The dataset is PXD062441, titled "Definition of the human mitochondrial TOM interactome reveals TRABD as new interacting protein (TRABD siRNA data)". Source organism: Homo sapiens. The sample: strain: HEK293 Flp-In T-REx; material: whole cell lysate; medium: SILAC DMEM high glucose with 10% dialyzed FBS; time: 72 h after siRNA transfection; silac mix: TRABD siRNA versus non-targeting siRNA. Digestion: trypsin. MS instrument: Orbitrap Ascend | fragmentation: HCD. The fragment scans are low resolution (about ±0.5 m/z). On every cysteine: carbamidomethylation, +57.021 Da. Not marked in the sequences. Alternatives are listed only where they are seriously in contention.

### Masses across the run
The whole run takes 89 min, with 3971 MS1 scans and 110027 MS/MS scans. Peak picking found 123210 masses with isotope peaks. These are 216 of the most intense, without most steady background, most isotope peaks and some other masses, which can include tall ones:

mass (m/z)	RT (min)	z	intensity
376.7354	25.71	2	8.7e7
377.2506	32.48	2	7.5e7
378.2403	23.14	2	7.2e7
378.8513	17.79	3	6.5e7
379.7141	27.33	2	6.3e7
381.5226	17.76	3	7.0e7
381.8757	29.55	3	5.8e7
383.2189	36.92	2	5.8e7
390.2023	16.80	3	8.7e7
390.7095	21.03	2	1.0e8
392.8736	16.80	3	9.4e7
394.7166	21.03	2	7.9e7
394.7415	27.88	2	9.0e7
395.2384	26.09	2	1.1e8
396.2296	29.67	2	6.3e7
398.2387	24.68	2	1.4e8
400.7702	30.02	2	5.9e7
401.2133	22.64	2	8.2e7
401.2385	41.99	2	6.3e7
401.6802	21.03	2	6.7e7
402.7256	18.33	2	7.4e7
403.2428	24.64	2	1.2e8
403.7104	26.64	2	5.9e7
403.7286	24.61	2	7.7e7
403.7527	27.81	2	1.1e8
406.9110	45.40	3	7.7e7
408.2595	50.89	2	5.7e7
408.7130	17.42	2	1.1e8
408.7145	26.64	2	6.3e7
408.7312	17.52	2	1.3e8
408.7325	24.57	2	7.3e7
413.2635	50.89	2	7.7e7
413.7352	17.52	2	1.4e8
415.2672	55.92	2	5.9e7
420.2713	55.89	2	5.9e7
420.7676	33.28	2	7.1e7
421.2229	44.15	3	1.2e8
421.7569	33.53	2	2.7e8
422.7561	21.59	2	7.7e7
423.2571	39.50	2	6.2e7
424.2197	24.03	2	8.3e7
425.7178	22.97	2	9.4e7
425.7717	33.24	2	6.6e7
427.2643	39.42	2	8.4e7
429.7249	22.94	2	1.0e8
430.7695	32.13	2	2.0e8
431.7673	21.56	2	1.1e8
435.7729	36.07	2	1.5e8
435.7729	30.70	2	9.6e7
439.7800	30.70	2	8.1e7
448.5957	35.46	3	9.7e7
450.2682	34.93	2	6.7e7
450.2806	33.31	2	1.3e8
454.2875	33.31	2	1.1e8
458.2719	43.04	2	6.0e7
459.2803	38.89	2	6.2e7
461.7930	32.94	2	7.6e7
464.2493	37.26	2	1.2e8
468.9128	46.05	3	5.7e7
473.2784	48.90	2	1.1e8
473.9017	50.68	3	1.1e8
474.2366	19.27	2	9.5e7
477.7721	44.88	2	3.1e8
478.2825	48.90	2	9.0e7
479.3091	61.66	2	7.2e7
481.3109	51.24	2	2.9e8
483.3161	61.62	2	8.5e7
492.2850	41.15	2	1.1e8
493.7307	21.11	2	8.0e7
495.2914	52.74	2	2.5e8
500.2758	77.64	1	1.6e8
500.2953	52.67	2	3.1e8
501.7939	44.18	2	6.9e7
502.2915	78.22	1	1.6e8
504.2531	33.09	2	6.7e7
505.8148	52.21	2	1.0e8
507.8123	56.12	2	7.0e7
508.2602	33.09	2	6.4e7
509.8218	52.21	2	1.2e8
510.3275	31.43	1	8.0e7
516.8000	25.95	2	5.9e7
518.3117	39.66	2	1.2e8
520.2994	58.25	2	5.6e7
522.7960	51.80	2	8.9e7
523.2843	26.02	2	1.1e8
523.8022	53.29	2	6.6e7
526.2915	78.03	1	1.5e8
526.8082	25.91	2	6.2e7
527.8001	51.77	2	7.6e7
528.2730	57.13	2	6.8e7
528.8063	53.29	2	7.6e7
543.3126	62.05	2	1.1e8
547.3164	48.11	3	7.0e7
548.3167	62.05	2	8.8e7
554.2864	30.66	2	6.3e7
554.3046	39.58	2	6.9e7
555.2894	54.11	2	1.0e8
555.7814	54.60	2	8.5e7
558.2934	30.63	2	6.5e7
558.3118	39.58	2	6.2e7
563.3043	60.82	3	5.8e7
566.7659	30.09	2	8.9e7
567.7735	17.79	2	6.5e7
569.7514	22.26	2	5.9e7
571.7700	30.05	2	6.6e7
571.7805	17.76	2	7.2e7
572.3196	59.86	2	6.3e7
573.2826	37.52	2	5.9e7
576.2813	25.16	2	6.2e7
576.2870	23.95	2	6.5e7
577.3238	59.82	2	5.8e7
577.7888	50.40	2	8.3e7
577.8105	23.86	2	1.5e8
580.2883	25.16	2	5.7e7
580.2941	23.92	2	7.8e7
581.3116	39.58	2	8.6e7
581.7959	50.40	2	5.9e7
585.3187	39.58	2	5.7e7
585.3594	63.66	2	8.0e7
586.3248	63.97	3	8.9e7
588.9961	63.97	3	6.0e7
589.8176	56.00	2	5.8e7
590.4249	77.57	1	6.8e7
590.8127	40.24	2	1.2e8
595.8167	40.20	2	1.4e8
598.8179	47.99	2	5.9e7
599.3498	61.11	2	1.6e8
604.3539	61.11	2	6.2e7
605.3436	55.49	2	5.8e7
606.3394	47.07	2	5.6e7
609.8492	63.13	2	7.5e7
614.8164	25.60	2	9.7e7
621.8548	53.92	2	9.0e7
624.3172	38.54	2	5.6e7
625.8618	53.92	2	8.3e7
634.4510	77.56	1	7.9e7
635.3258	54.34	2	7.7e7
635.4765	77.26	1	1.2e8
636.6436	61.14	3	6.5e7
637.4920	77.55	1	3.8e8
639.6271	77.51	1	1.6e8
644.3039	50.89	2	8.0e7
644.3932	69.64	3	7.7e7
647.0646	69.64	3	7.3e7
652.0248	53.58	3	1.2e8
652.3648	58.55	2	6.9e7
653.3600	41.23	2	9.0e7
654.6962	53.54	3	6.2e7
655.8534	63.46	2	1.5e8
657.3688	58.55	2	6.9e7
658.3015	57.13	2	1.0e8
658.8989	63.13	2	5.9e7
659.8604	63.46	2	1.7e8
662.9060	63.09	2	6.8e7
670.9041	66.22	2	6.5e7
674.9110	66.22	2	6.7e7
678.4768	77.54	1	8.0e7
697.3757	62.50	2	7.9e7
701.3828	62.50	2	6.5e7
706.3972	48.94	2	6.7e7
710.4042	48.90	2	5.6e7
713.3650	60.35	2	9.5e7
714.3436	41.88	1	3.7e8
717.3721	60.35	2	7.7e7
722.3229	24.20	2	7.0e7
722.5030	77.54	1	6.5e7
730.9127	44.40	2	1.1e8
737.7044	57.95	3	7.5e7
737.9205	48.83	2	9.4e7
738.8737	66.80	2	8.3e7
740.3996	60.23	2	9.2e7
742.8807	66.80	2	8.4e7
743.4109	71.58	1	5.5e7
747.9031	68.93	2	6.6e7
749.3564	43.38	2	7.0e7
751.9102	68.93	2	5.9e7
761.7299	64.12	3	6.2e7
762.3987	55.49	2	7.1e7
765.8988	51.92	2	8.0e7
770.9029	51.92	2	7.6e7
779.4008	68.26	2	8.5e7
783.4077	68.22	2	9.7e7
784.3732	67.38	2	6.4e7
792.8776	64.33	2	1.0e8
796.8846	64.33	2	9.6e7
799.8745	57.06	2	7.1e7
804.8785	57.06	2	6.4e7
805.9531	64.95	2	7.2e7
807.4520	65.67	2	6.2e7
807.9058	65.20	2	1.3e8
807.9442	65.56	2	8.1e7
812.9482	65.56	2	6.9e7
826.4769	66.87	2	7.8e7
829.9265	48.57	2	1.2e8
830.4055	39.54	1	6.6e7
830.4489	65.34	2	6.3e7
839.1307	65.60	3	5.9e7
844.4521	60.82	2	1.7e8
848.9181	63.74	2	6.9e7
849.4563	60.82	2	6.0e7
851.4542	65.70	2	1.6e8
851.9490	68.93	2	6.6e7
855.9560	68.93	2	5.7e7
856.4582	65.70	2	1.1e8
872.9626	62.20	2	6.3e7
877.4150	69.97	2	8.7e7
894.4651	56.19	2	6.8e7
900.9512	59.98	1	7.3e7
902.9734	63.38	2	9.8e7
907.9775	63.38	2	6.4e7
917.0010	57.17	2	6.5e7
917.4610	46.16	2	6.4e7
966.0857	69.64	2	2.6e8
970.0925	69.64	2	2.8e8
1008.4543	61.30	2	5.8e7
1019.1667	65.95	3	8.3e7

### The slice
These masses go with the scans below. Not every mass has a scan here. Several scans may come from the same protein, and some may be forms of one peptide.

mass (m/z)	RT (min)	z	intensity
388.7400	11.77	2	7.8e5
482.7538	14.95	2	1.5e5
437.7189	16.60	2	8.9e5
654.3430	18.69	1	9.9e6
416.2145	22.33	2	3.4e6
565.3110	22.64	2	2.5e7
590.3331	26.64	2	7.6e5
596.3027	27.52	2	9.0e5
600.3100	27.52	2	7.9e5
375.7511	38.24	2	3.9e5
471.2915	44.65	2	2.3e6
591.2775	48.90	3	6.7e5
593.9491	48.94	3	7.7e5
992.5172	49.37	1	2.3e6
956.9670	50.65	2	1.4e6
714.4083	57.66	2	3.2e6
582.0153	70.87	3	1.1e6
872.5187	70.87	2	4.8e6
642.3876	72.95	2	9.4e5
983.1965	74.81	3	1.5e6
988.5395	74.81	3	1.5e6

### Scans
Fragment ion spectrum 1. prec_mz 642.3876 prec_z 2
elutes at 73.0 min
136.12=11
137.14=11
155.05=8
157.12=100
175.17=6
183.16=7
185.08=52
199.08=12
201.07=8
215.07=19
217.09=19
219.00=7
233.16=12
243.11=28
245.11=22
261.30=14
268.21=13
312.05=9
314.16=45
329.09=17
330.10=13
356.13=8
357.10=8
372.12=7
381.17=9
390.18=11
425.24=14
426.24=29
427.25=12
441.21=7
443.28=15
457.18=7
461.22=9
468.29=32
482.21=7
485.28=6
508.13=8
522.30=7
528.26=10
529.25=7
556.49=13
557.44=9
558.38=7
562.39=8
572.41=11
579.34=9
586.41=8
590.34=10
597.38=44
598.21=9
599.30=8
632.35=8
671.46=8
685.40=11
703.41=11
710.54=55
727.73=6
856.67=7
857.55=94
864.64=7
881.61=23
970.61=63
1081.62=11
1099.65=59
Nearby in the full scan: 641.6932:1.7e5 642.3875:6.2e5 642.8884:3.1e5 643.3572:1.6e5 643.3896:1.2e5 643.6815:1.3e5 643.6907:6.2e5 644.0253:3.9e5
Fragment assignments:
y1 +K[Label:13C(6)15N(2)] 155.05
y2 +L 268.21
y3 +L 381.17
y4 +S 468.29
y5 +E 597.38
y6 +L 710.54
y7 +F 857.55
y8 +L 970.61
y9 +E 1099.65
b2 +AL 185.08
b3 +E 314.16
b4 +L 427.25
y1-18 137.14
y5-18 579.34
y9-18 1081.62
a2 157.12
y5 isotope 598.21
Candidate: ALELFLESLLK[Label:13C(6)15N(2)] (confidence 0.99)

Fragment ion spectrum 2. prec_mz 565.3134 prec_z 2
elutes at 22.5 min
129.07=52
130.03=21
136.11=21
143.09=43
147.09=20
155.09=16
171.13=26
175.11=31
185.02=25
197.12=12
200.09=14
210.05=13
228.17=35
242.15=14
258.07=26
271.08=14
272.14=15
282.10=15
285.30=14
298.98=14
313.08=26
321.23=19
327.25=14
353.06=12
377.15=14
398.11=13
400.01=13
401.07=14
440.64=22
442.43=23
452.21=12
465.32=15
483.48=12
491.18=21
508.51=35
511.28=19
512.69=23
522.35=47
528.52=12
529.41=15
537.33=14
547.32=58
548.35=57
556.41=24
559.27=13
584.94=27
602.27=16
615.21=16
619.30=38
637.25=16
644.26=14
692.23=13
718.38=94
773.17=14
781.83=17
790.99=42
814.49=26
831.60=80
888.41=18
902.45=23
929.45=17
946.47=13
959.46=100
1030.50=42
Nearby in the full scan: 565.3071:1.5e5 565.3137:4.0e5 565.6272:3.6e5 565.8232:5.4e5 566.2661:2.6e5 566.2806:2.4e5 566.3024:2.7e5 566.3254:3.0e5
Fragment assignments:
y1 +K 147.09
y3 +TE 377.15
y4 +N 491.18
y5 +Q 619.30
y6 +V 718.38
y7 +L 831.60
y8 +A 902.45
y9 +G 959.46
y10 +A 1030.50
b2 +VA 171.13
b3 +G 228.17
b6 +ALV 511.28
y1-18 129.07
y5-17 602.27
b3-18 210.05
a2 143.09
a3 200.09
a4 271.08
p-18^2+ 556.41
Candidate: VAGALVQNTEK (confidence 0.99)

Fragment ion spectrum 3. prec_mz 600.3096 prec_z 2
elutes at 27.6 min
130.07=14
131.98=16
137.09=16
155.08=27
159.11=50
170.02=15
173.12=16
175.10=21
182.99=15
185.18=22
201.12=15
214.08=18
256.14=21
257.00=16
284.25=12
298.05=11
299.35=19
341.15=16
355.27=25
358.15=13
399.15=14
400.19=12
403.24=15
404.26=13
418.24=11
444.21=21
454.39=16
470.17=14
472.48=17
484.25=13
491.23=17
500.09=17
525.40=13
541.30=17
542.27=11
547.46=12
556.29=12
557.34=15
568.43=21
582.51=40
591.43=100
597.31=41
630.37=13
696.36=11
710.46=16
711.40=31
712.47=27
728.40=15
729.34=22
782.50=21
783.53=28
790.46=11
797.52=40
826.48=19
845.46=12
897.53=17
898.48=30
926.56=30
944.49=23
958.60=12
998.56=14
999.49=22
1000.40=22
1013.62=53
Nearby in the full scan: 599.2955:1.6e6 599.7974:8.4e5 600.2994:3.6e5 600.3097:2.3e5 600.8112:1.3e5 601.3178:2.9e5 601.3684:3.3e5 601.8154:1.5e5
Fragment assignments:
y1 +K[Label:13C(6)15N(2)] 155.08
y3 +VT 355.27
y4 +V 454.39
y5 +N 568.43
y6 +Q 696.36
y7 +T 797.52
y8 +E 926.56
y9 +S 1013.62
b3 +WSE 403.24
b7 845.46
b8 +V 944.49
b6-18 728.40
b6-17 729.34
b2-18 or y2 256.14
p-18^2+ 591.43
Candidate: WSETQNVVTK[Label:13C(6)15N(2)] (confidence 0.99)

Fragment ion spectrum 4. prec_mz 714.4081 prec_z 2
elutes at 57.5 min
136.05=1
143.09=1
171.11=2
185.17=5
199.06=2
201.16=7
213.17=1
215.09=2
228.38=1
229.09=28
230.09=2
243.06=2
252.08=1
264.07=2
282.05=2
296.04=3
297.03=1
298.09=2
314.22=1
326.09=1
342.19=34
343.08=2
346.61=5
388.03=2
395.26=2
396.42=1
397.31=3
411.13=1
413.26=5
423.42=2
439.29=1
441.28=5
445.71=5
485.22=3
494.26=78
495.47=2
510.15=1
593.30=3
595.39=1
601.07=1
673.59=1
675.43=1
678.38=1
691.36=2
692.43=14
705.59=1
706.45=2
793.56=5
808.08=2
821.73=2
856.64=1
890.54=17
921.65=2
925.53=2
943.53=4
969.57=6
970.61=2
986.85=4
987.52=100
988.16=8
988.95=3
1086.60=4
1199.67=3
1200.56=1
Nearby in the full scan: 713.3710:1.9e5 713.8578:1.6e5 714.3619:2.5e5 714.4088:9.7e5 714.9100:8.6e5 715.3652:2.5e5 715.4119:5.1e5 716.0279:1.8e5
Fragment assignments:
y1 +R[Label:13C(6)15N(4)] 185.17
y3 +IP 395.26
y6 +PAE 692.43
y6^2+ 346.61
y7 +T 793.56
y7^2+ 397.31
y8 +P 890.54
y8^2+ 445.71
y9 +P 987.52
y9^2+ 494.26
y10 +V 1086.60
y11 +L 1199.67
b2 +VE 229.09
b3 +L 342.19
b4 +V 441.28
y9-18 969.57
a2 201.16
a4 413.26
y11 isotope 1200.56
Candidate: VELVPPTPAEIPR[Label:13C(6)15N(4)] (confidence 0.99)

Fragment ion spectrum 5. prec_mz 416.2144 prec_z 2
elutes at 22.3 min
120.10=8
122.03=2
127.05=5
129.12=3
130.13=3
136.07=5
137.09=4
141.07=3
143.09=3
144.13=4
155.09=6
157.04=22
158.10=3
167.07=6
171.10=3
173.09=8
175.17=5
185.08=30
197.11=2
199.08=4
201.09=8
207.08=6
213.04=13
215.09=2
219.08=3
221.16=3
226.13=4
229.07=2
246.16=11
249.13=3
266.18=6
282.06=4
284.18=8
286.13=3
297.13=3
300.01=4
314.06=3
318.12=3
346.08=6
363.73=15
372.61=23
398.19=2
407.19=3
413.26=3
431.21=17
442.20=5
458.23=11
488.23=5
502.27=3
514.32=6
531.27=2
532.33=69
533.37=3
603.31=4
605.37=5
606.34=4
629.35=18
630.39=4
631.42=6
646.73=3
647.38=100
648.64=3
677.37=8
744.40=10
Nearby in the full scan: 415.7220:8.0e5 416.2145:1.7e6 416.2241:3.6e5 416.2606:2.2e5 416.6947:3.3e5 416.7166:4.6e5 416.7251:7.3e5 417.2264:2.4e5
Fragment assignments:
y2 +VR[Label:13C(6)15N(4)] 284.18
y3 +F 431.21
y4 +T 532.33
y5 +D 647.38
y6 +P 744.40
y6^2+ 372.61
y2-18 266.18
y3-18 413.26
y4-18 514.32
y6-18^2+ 363.73
b3-18 282.06
a2 157.04
y1 or b2 185.08
y5-18 or b6-18 629.35
Imm-F 120.10
y4 isotope 533.37
Candidate: SPDTFVR[Label:13C(6)15N(4)] (confidence 0.99)

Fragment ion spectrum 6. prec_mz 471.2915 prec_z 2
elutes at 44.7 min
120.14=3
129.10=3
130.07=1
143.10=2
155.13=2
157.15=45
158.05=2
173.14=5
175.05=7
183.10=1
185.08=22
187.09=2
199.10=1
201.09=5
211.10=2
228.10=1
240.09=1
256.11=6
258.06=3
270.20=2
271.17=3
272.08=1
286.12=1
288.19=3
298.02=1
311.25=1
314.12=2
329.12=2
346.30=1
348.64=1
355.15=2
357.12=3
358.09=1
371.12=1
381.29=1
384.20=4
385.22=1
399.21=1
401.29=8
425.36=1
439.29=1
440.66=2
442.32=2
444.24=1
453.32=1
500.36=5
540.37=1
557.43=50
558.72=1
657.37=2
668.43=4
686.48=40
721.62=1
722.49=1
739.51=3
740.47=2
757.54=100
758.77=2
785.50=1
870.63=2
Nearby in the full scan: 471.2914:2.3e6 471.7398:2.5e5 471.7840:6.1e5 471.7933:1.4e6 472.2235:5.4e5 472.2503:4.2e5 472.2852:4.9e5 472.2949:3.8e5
Fragment assignments:
y1 +R 175.05
y2 +L 288.19
y3 +L 401.29
y4 +V 500.36
y5 +G 557.43
y6 +E 686.48
y7 +A 757.54
b2 +AL 185.08
b3 +A 256.11
y2-17 271.17
y3-17 384.20
y6-18 668.43
a2 157.15
a4 357.12
Candidate: ALAEGVLLR (confidence 0.99)

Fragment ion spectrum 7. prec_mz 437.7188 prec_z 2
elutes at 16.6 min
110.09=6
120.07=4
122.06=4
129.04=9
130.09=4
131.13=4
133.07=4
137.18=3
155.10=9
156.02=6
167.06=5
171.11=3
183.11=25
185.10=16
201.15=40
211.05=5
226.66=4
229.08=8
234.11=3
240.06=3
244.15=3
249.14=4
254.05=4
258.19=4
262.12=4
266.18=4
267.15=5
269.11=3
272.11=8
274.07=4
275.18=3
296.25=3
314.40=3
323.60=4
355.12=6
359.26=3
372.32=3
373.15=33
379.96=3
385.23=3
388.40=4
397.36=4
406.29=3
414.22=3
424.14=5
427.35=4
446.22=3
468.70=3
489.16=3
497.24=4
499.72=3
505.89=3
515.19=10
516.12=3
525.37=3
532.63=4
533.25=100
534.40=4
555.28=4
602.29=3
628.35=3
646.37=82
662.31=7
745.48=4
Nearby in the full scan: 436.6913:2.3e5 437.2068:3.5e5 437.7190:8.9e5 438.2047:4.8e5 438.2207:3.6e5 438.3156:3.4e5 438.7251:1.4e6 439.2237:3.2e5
Fragment assignments:
y1 +R[Label:13C(6)15N(4)] 185.10
y2 +S 272.11
y3 +T 373.15
y4 +C 533.25
y5 +I 646.37
b2 +EV 229.08
y1-18 167.06
y3-18 355.12
y4-18 515.19
y5-18 628.35
b2-18 211.05
a2 201.15
y4 isotope 534.40
Candidate: EVICTSR[Label:13C(6)15N(4)] (confidence 0.99)

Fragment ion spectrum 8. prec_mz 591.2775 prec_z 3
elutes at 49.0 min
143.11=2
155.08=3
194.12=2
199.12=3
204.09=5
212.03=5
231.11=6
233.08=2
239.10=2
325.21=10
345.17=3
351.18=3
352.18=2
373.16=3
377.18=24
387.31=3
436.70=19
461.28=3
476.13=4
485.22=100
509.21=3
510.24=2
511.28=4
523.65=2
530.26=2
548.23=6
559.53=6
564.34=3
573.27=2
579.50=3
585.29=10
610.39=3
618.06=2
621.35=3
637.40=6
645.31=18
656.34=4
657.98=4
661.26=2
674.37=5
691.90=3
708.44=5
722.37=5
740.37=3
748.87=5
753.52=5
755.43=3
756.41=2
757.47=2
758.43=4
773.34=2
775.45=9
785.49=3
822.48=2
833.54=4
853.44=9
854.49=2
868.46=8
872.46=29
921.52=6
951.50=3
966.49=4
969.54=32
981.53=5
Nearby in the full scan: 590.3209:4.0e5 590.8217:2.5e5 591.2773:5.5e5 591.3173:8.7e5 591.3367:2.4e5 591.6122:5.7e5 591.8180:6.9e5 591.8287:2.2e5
Fragment assignments:
y3 +FGK 351.18
y7 637.40
y8 +A 708.44
y9 +C 868.46
y10 +I 981.53
y12^2+ +TH 610.39
y13^2+ +Y 691.90
y14^2+ +N 748.87
y15^2+ +F 822.48
b3-17 373.16
p-18^3+ 585.29
Candidate: QFNYTHICAGASAFGK (confidence 0.99)

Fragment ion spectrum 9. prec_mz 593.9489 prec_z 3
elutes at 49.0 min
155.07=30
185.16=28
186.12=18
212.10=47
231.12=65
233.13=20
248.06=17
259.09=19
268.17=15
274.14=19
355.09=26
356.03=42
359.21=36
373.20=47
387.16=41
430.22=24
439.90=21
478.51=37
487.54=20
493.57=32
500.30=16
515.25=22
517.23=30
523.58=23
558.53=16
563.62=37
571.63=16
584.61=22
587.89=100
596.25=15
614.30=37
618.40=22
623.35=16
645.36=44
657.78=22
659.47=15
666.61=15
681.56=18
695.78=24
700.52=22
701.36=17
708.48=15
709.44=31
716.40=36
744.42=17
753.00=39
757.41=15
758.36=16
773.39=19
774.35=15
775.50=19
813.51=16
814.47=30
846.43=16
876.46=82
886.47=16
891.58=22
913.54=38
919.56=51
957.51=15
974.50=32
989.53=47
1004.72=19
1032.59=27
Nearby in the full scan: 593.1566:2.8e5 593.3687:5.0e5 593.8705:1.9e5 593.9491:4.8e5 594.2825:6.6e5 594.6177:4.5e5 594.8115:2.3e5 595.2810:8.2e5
Relative to scan 8, this peptide measures about 8.01 Da heavier. Moved by the same mass: that scan's y3 to 359.21, y7 to 645.36, y8 to 716.40, y9 to 876.46, y10 to 989.53.
Fragment assignments:
y1 +K[Label:13C(6)15N(2)] 155.07
y2 +G 212.10
y3 +F 359.21
y4 +A 430.22
y5 +S 517.23
y7 +GA 645.36
y8 +A 716.40
y9 +C 876.46
y10 +I 989.53
y11^2+ +H 563.62
y12^2+ +T 614.30
y13^2+ +Y 695.78
y14^2+ +N 753.00
b15^2+ 813.51
y5-17 500.30
b6-18 773.39
b7-18 886.47
b11-18^2+ 623.35
a2 248.06
b2-17 or y5^2+ 259.09
Candidate: QFNYTHICAGASAFGK[Label:13C(6)15N(2)] (confidence 0.99)

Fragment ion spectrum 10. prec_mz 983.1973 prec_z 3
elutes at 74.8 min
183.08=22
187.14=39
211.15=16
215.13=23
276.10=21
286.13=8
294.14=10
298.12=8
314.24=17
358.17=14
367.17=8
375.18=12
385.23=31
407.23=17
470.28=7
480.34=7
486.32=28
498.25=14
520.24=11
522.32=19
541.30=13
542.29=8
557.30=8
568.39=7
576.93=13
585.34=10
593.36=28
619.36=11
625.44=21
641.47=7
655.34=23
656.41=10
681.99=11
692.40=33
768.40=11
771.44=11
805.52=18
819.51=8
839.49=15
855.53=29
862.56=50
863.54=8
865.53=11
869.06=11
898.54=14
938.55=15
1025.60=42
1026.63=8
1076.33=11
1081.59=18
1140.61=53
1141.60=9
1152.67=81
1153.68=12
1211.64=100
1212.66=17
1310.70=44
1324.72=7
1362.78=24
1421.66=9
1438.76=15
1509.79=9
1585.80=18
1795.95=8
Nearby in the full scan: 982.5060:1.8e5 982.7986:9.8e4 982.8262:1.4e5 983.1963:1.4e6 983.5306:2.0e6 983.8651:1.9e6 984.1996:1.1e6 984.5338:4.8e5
Fragment assignments:
y2 +FK 294.14
y3 +L 407.23
y4 +D 522.32
y5 +A 593.36
y6 +V 692.40
y7 +I 805.52
y8 +G 862.56
y9 +Y 1025.60
y10 +D 1140.61
y11 +A 1211.64
y12 +V 1310.70
y13 +Q 1438.76
y14 +F 1585.80
y16 +PI 1795.95
y16^2+ 898.54
b2 +TI 215.13
b3 +V 314.24
b4 +A 385.23
b5 +I 498.25
b8 +NKD 855.53
b10 +PE 1081.59
b10^2+ 541.30
b11 +A 1152.67
b11^2+ 576.93
b12^2+ +P 625.44
b13 +I 1362.78
b13^2+ 681.99
b14 +F 1509.79
b15^2+ +Q 819.51
b16^2+ +V 869.06
y2-18 276.10
b4-18 367.17
b5-18 480.34
a2 187.14
a3 286.13
a5 470.28
y8 isotope 863.54
y9 isotope 1026.63
y10 isotope 1141.60
b11 isotope 1153.68
y11 isotope 1212.66
Candidate: TIVAINKDPEAPIFQVADYGIVADLFK (confidence 0.99)

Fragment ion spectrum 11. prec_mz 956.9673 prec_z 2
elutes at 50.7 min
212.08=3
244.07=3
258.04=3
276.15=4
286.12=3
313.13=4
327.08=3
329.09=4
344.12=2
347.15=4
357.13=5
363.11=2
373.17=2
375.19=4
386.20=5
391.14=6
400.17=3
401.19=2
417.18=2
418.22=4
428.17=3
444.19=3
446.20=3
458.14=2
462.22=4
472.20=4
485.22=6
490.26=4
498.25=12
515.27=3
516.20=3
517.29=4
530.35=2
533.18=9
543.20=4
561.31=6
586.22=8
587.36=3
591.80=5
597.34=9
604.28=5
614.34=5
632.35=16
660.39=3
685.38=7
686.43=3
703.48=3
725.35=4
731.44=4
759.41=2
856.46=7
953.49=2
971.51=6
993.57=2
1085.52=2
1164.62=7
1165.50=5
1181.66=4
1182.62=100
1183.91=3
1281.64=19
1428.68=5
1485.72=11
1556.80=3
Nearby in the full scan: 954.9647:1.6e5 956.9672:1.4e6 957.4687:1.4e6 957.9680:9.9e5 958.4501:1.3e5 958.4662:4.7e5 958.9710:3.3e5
Fragment assignments:
y2 +GK[Label:13C(6)15N(2)] 212.08
y3 +T 313.13
y5 +GQ 498.25
y6 +V 597.34
y7 +Q 725.35
y8 +M 856.46
y9 +D 971.51
y10 +N 1085.52
y11 +P 1182.62
y11^2+ 591.80
y12 +V 1281.64
y13 +F 1428.68
y14 +G 1485.72
y15 +A 1556.80
b4 357.13
b5 +A 428.17
b6 +G 485.22
b7 +F 632.35
b8 +V 731.44
y9-18 953.49
y11-18 1164.62
b7-18 614.34
a4 329.09
a5 400.17
a7 604.28
a8 703.48
Candidate: AAVDAGFVPNDMQVGQTGK[Label:13C(6)15N(2)] (confidence 0.99)

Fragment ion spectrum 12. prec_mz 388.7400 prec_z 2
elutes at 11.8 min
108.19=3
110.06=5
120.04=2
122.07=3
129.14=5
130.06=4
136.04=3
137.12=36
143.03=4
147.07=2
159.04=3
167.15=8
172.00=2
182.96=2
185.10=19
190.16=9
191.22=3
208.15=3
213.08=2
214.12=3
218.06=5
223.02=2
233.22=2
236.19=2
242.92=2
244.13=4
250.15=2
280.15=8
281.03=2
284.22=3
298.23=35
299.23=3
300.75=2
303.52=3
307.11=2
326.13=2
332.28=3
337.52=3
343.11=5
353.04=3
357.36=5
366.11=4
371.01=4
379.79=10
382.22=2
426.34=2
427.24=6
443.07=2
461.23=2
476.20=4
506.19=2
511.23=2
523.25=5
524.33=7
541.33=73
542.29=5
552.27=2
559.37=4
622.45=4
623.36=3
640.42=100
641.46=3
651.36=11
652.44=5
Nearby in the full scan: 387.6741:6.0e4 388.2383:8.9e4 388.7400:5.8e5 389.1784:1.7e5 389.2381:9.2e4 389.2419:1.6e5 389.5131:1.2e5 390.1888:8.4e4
Fragment assignments:
y1 +R[Label:13C(6)15N(4)] 185.10
y2 +L 298.23
y6 640.42
b2 +K[Label:13C(6)15N(2)]A 208.15
y1-18 167.15
b2-18 190.16
b5-18 461.23
p-18^2+ 379.79
y6 isotope 641.46
Candidate: K[Label:13C(6)15N(2)]AEAALR[Label:13C(6)15N(4)] (confidence 0.99)

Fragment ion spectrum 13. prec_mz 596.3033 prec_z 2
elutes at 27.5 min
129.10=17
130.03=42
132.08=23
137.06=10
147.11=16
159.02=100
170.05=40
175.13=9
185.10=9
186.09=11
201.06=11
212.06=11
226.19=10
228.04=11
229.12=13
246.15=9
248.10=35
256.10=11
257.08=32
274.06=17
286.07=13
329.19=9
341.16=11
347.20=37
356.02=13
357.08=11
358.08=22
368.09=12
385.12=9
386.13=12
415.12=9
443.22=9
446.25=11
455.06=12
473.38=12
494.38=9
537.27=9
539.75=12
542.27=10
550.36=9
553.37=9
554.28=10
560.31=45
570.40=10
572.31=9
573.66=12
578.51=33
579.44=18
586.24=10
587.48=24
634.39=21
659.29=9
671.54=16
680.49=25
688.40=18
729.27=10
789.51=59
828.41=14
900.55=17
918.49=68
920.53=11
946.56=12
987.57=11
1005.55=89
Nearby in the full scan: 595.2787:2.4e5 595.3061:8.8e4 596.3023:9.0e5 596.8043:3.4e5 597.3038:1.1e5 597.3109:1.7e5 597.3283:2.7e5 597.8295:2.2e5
Compared with scan 3, this peptide measures about 8.01 Da lighter. Shifted by that mass: that scan's y1 to 147.11, y3 to 347.20, y4 to 446.25, y5 to 560.31, y6 to 688.40.
Fragment assignments:
y1 +K 147.11
y2 +T 248.10
y3 +V 347.20
y4 +V 446.25
y5 +N 560.31
y6 +Q 688.40
y7 +T 789.51
y8 +E 918.49
y9 +S 1005.55
b2 +WS 274.06
y1-18 129.10
y3-18 329.19
b2-18 256.10
b3-18 385.12
b6-17 729.27
b7-17 828.41
a2 246.15
p-18^2+ 587.48
Candidate: WSETQNVVTK (confidence 0.99)

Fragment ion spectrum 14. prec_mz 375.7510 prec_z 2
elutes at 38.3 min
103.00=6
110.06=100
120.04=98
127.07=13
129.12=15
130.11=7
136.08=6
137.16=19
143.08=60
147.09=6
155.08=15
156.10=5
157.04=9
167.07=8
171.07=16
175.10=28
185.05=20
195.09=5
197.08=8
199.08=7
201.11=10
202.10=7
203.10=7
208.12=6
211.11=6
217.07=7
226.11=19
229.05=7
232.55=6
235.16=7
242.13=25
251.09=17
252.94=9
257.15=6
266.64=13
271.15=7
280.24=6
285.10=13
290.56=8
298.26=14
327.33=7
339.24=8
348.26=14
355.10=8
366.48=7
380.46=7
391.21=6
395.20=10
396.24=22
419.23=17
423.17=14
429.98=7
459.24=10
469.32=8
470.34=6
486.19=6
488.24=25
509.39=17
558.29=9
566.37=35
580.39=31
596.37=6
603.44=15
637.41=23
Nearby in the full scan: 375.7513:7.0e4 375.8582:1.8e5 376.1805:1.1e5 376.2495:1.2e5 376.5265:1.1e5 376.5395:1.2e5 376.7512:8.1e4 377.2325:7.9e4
Fragment assignments:
y1 +K[Label:13C(6)15N(2)] 155.08
y2 +A 226.11
y3 +I 339.24
y4 +G 396.24
y5 +L 509.39
y6 +A 580.39
b2 +GL 171.07
b3 +A 242.13
b7 596.37
y1-18 137.16
y2-18 208.12
a2 143.08
Candidate: GLALGIAK[Label:13C(6)15N(2)] (confidence 0.99)

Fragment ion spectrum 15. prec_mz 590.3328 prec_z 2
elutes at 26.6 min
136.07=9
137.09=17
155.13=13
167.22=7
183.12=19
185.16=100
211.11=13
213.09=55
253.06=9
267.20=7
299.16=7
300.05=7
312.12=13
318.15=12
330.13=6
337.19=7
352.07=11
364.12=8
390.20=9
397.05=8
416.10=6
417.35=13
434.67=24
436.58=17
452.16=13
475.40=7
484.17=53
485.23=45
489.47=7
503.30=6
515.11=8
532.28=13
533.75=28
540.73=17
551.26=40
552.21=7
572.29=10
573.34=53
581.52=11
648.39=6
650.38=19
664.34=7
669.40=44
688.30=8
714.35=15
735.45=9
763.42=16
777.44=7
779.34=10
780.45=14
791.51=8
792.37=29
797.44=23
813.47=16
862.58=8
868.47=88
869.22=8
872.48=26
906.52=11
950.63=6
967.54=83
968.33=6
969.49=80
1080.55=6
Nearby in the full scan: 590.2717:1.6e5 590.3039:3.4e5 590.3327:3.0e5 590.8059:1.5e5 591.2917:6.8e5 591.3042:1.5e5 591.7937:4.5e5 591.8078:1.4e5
Fragment assignments:
y1 +K[Label:13C(6)15N(2)] 155.13
y2 +Y 318.15
y3 +V 417.35
y4 +D 532.28
y5 +H 669.40
y6 +Q 797.44
y7 +A 868.47
y7^2+ 434.67
y8 +V 967.54
y8^2+ 484.17
y9 +L 1080.55
y9^2+ 540.73
b2 +VL 213.09
b3 +V 312.12
b6 +AQH 648.39
b7 +D 763.42
b8 +V 862.58
y1-18 137.09
y6-17 780.45
y8-17 950.63
y8-18^2+ 475.40
a2 185.16
a7 735.45
p-18^2+ 581.52
Imm-Y 136.07
Candidate: VLVAQHDVYK[Label:13C(6)15N(2)] (confidence 0.99)

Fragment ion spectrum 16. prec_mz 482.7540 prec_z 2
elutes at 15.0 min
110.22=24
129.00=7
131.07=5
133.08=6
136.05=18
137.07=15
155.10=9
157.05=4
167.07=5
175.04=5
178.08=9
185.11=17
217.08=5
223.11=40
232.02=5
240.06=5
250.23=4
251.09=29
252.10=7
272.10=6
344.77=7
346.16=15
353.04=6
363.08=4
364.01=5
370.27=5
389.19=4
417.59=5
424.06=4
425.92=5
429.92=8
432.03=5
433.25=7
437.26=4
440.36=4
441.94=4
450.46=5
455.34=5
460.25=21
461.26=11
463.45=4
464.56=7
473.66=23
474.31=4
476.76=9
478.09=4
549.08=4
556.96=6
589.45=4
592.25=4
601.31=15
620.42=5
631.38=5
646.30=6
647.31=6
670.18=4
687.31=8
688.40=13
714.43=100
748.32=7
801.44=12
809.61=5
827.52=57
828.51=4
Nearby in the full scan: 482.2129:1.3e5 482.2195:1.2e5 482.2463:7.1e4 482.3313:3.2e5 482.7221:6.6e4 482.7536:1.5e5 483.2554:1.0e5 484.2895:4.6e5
Fragment assignments:
y1 +R[Label:13C(6)15N(4)] 185.11
y4 +QQC 601.31
y5 +L 714.43
y6 +L 827.52
b2 +HL 251.09
b5 +LQQ 620.42
y3-18 455.34
b3-18 346.16
a2 223.11
p-18^2+ 473.66
y6 isotope 828.51
Candidate: HLLQQCR[Label:13C(6)15N(4)] (confidence 0.99)

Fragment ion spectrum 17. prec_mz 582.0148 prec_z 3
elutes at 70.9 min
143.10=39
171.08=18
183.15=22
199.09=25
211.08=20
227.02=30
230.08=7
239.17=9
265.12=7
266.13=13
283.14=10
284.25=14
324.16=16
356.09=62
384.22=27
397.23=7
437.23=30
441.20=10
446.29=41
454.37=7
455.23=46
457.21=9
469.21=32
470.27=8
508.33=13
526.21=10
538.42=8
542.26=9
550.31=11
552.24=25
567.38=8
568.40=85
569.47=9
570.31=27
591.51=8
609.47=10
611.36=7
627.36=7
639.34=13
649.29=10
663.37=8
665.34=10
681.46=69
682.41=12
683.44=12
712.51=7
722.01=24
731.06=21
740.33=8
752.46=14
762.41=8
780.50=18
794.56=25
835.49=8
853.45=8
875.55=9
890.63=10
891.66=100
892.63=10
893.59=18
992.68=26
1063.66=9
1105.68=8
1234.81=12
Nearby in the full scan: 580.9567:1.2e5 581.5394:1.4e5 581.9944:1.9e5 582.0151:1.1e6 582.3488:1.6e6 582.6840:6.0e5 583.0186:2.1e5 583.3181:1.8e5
Fragment assignments:
y2 +QK[Label:13C(6)15N(2)] 283.14
y3 +T 384.22
y4 +A 455.23
y5 +L 568.40
y6 +I 681.46
y7 +L 794.56
y8 +P 891.66
y8^2+ 446.29
y9 +T 992.68
y10 +L 1105.68
y11 +E 1234.81
y13^2+ +PE 731.06
b2 +GL 171.08
b3 +L 284.25
b6 +PEE 639.34
b7 +L 752.46
b8 +T 853.45
b10 +PL 1063.66
y2-18 265.12
y6-18 663.37
a2 143.10
a6 611.36
b3-18 or y2-17 266.13
y4-18 or y8-18^2+ 437.23
y5 isotope 569.47
y8 isotope 892.63
Candidate: GLLPEELTPLILATQK[Label:13C(6)15N(2)] (confidence 0.99)

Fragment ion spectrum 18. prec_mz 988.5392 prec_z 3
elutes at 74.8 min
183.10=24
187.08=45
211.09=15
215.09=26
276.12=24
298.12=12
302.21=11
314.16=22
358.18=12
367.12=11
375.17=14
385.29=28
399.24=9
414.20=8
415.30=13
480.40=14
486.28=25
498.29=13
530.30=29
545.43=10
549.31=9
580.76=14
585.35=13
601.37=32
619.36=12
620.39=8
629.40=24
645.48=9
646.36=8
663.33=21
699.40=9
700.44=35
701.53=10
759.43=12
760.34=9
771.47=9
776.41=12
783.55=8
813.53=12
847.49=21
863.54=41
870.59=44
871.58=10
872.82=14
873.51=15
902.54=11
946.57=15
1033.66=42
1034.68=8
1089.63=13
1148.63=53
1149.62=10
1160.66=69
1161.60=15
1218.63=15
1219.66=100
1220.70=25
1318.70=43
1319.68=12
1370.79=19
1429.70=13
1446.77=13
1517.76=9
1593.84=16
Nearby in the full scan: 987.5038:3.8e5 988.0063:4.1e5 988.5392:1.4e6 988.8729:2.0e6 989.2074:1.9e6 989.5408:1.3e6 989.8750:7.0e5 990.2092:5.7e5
Against scan 10, the neutral mass is about 16.03 Da heavier. Shared peaks include scan 10's b2, b3, b4 and b5.
Fragment assignments:
y2 +FK[Label:13C(6)15N(2)] 302.21
y3 +L 415.30
y4 +D 530.30
y5 +A 601.37
y6 +V 700.44
y7 +I 813.53
y8 +G 870.59
y9 +Y 1033.66
y10 +D 1148.63
y11 +A 1219.66
y12 +V 1318.70
y13 +Q 1446.77
y14 +F 1593.84
y16^2+ +PI 902.54
b2 +TI 215.09
b3 +V 314.16
b4 +A 385.29
b5 +I 498.29
b8 +NK[Label:13C(6)15N(2)]D 863.54
b10 +PE 1089.63
b10^2+ 545.43
b11 +A 1160.66
b11^2+ 580.76
b12^2+ +P 629.40
b13 +I 1370.79
b14 +F 1517.76
b14^2+ 759.43
b5-18 480.40
a2 187.08
y6 isotope 701.53
y8 isotope 871.58
y9 isotope 1034.68
y10 isotope 1149.62
b11 isotope 1161.60
y11 isotope 1220.70
y12 isotope 1319.68
Candidate: TIVAINK[Label:13C(6)15N(2)]DPEAPIFQVADYGIVADLFK[Label:13C(6)15N(2)] (confidence 0.99)

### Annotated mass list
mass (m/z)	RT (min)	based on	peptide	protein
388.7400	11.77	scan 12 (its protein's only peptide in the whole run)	K[Label:13C(6)15N(2)]AEAALR[Label:13C(6)15N(4)]	KANSL1 (rests on one peptide)
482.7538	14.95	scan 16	HLLQQCR[Label:13C(6)15N(4)]	PPP6R1
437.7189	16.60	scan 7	EVICTSR[Label:13C(6)15N(4)]	LSM4
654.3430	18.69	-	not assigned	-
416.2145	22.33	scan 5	SPDTFVR[Label:13C(6)15N(4)]	ETFA
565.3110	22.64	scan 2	VAGALVQNTEK	PPP6R1
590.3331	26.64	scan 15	VLVAQHDVYK[Label:13C(6)15N(2)]	ETFA
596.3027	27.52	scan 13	WSETQNVVTK	CCDC43
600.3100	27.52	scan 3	WSETQNVVTK[Label:13C(6)15N(2)]	CCDC43
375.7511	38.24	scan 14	GLALGIAK[Label:13C(6)15N(2)]	GSS
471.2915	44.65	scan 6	ALAEGVLLR	GSS
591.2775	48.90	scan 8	QFNYTHICAGASAFGK	ETFA
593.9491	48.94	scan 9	QFNYTHICAGASAFGK[Label:13C(6)15N(2)]	ETFA
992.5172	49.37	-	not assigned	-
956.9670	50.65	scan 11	AAVDAGFVPNDMQVGQTGK[Label:13C(6)15N(2)]	ETFA
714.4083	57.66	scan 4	VELVPPTPAEIPR[Label:13C(6)15N(4)]	ATP5MG (or a close relative)
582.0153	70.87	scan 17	GLLPEELTPLILATQK[Label:13C(6)15N(2)]	ETFA
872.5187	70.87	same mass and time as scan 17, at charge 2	GLLPEELTPLILATQK[Label:13C(6)15N(2)]	ETFA
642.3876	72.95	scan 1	ALELFLESLLK[Label:13C(6)15N(2)]	DRAP1
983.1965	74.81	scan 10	TIVAINKDPEAPIFQVADYGIVADLFK	ETFA
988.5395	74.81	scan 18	TIVAINK[Label:13C(6)15N(2)]DPEAPIFQVADYGIVADLFK[Label:13C(6)15N(2)]	ETFA

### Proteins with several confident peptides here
- Scans 2 and 16: 2 peptides of Serine/threonine-protein phosphatase 6 regulatory subunit 1 (PPP6R1, Q9UPN7). These scans cover residues 432-438 and 470-480 of its 881 residues.
- Scans 5, 8, 9, 10, 11, 15, 17 and 18: 6 peptides of Electron transfer flavoprotein subunit alpha, mitochondrial (ETFA, P13804). These scans cover residues 76-117, 140-146, 250-268 and 295-321 of its 333 residues.
- Scans 6 and 14: 2 peptides of Glutathione synthetase (GSS, P48637). These scans cover residues 26-34 and 187-194 of its 474 residues.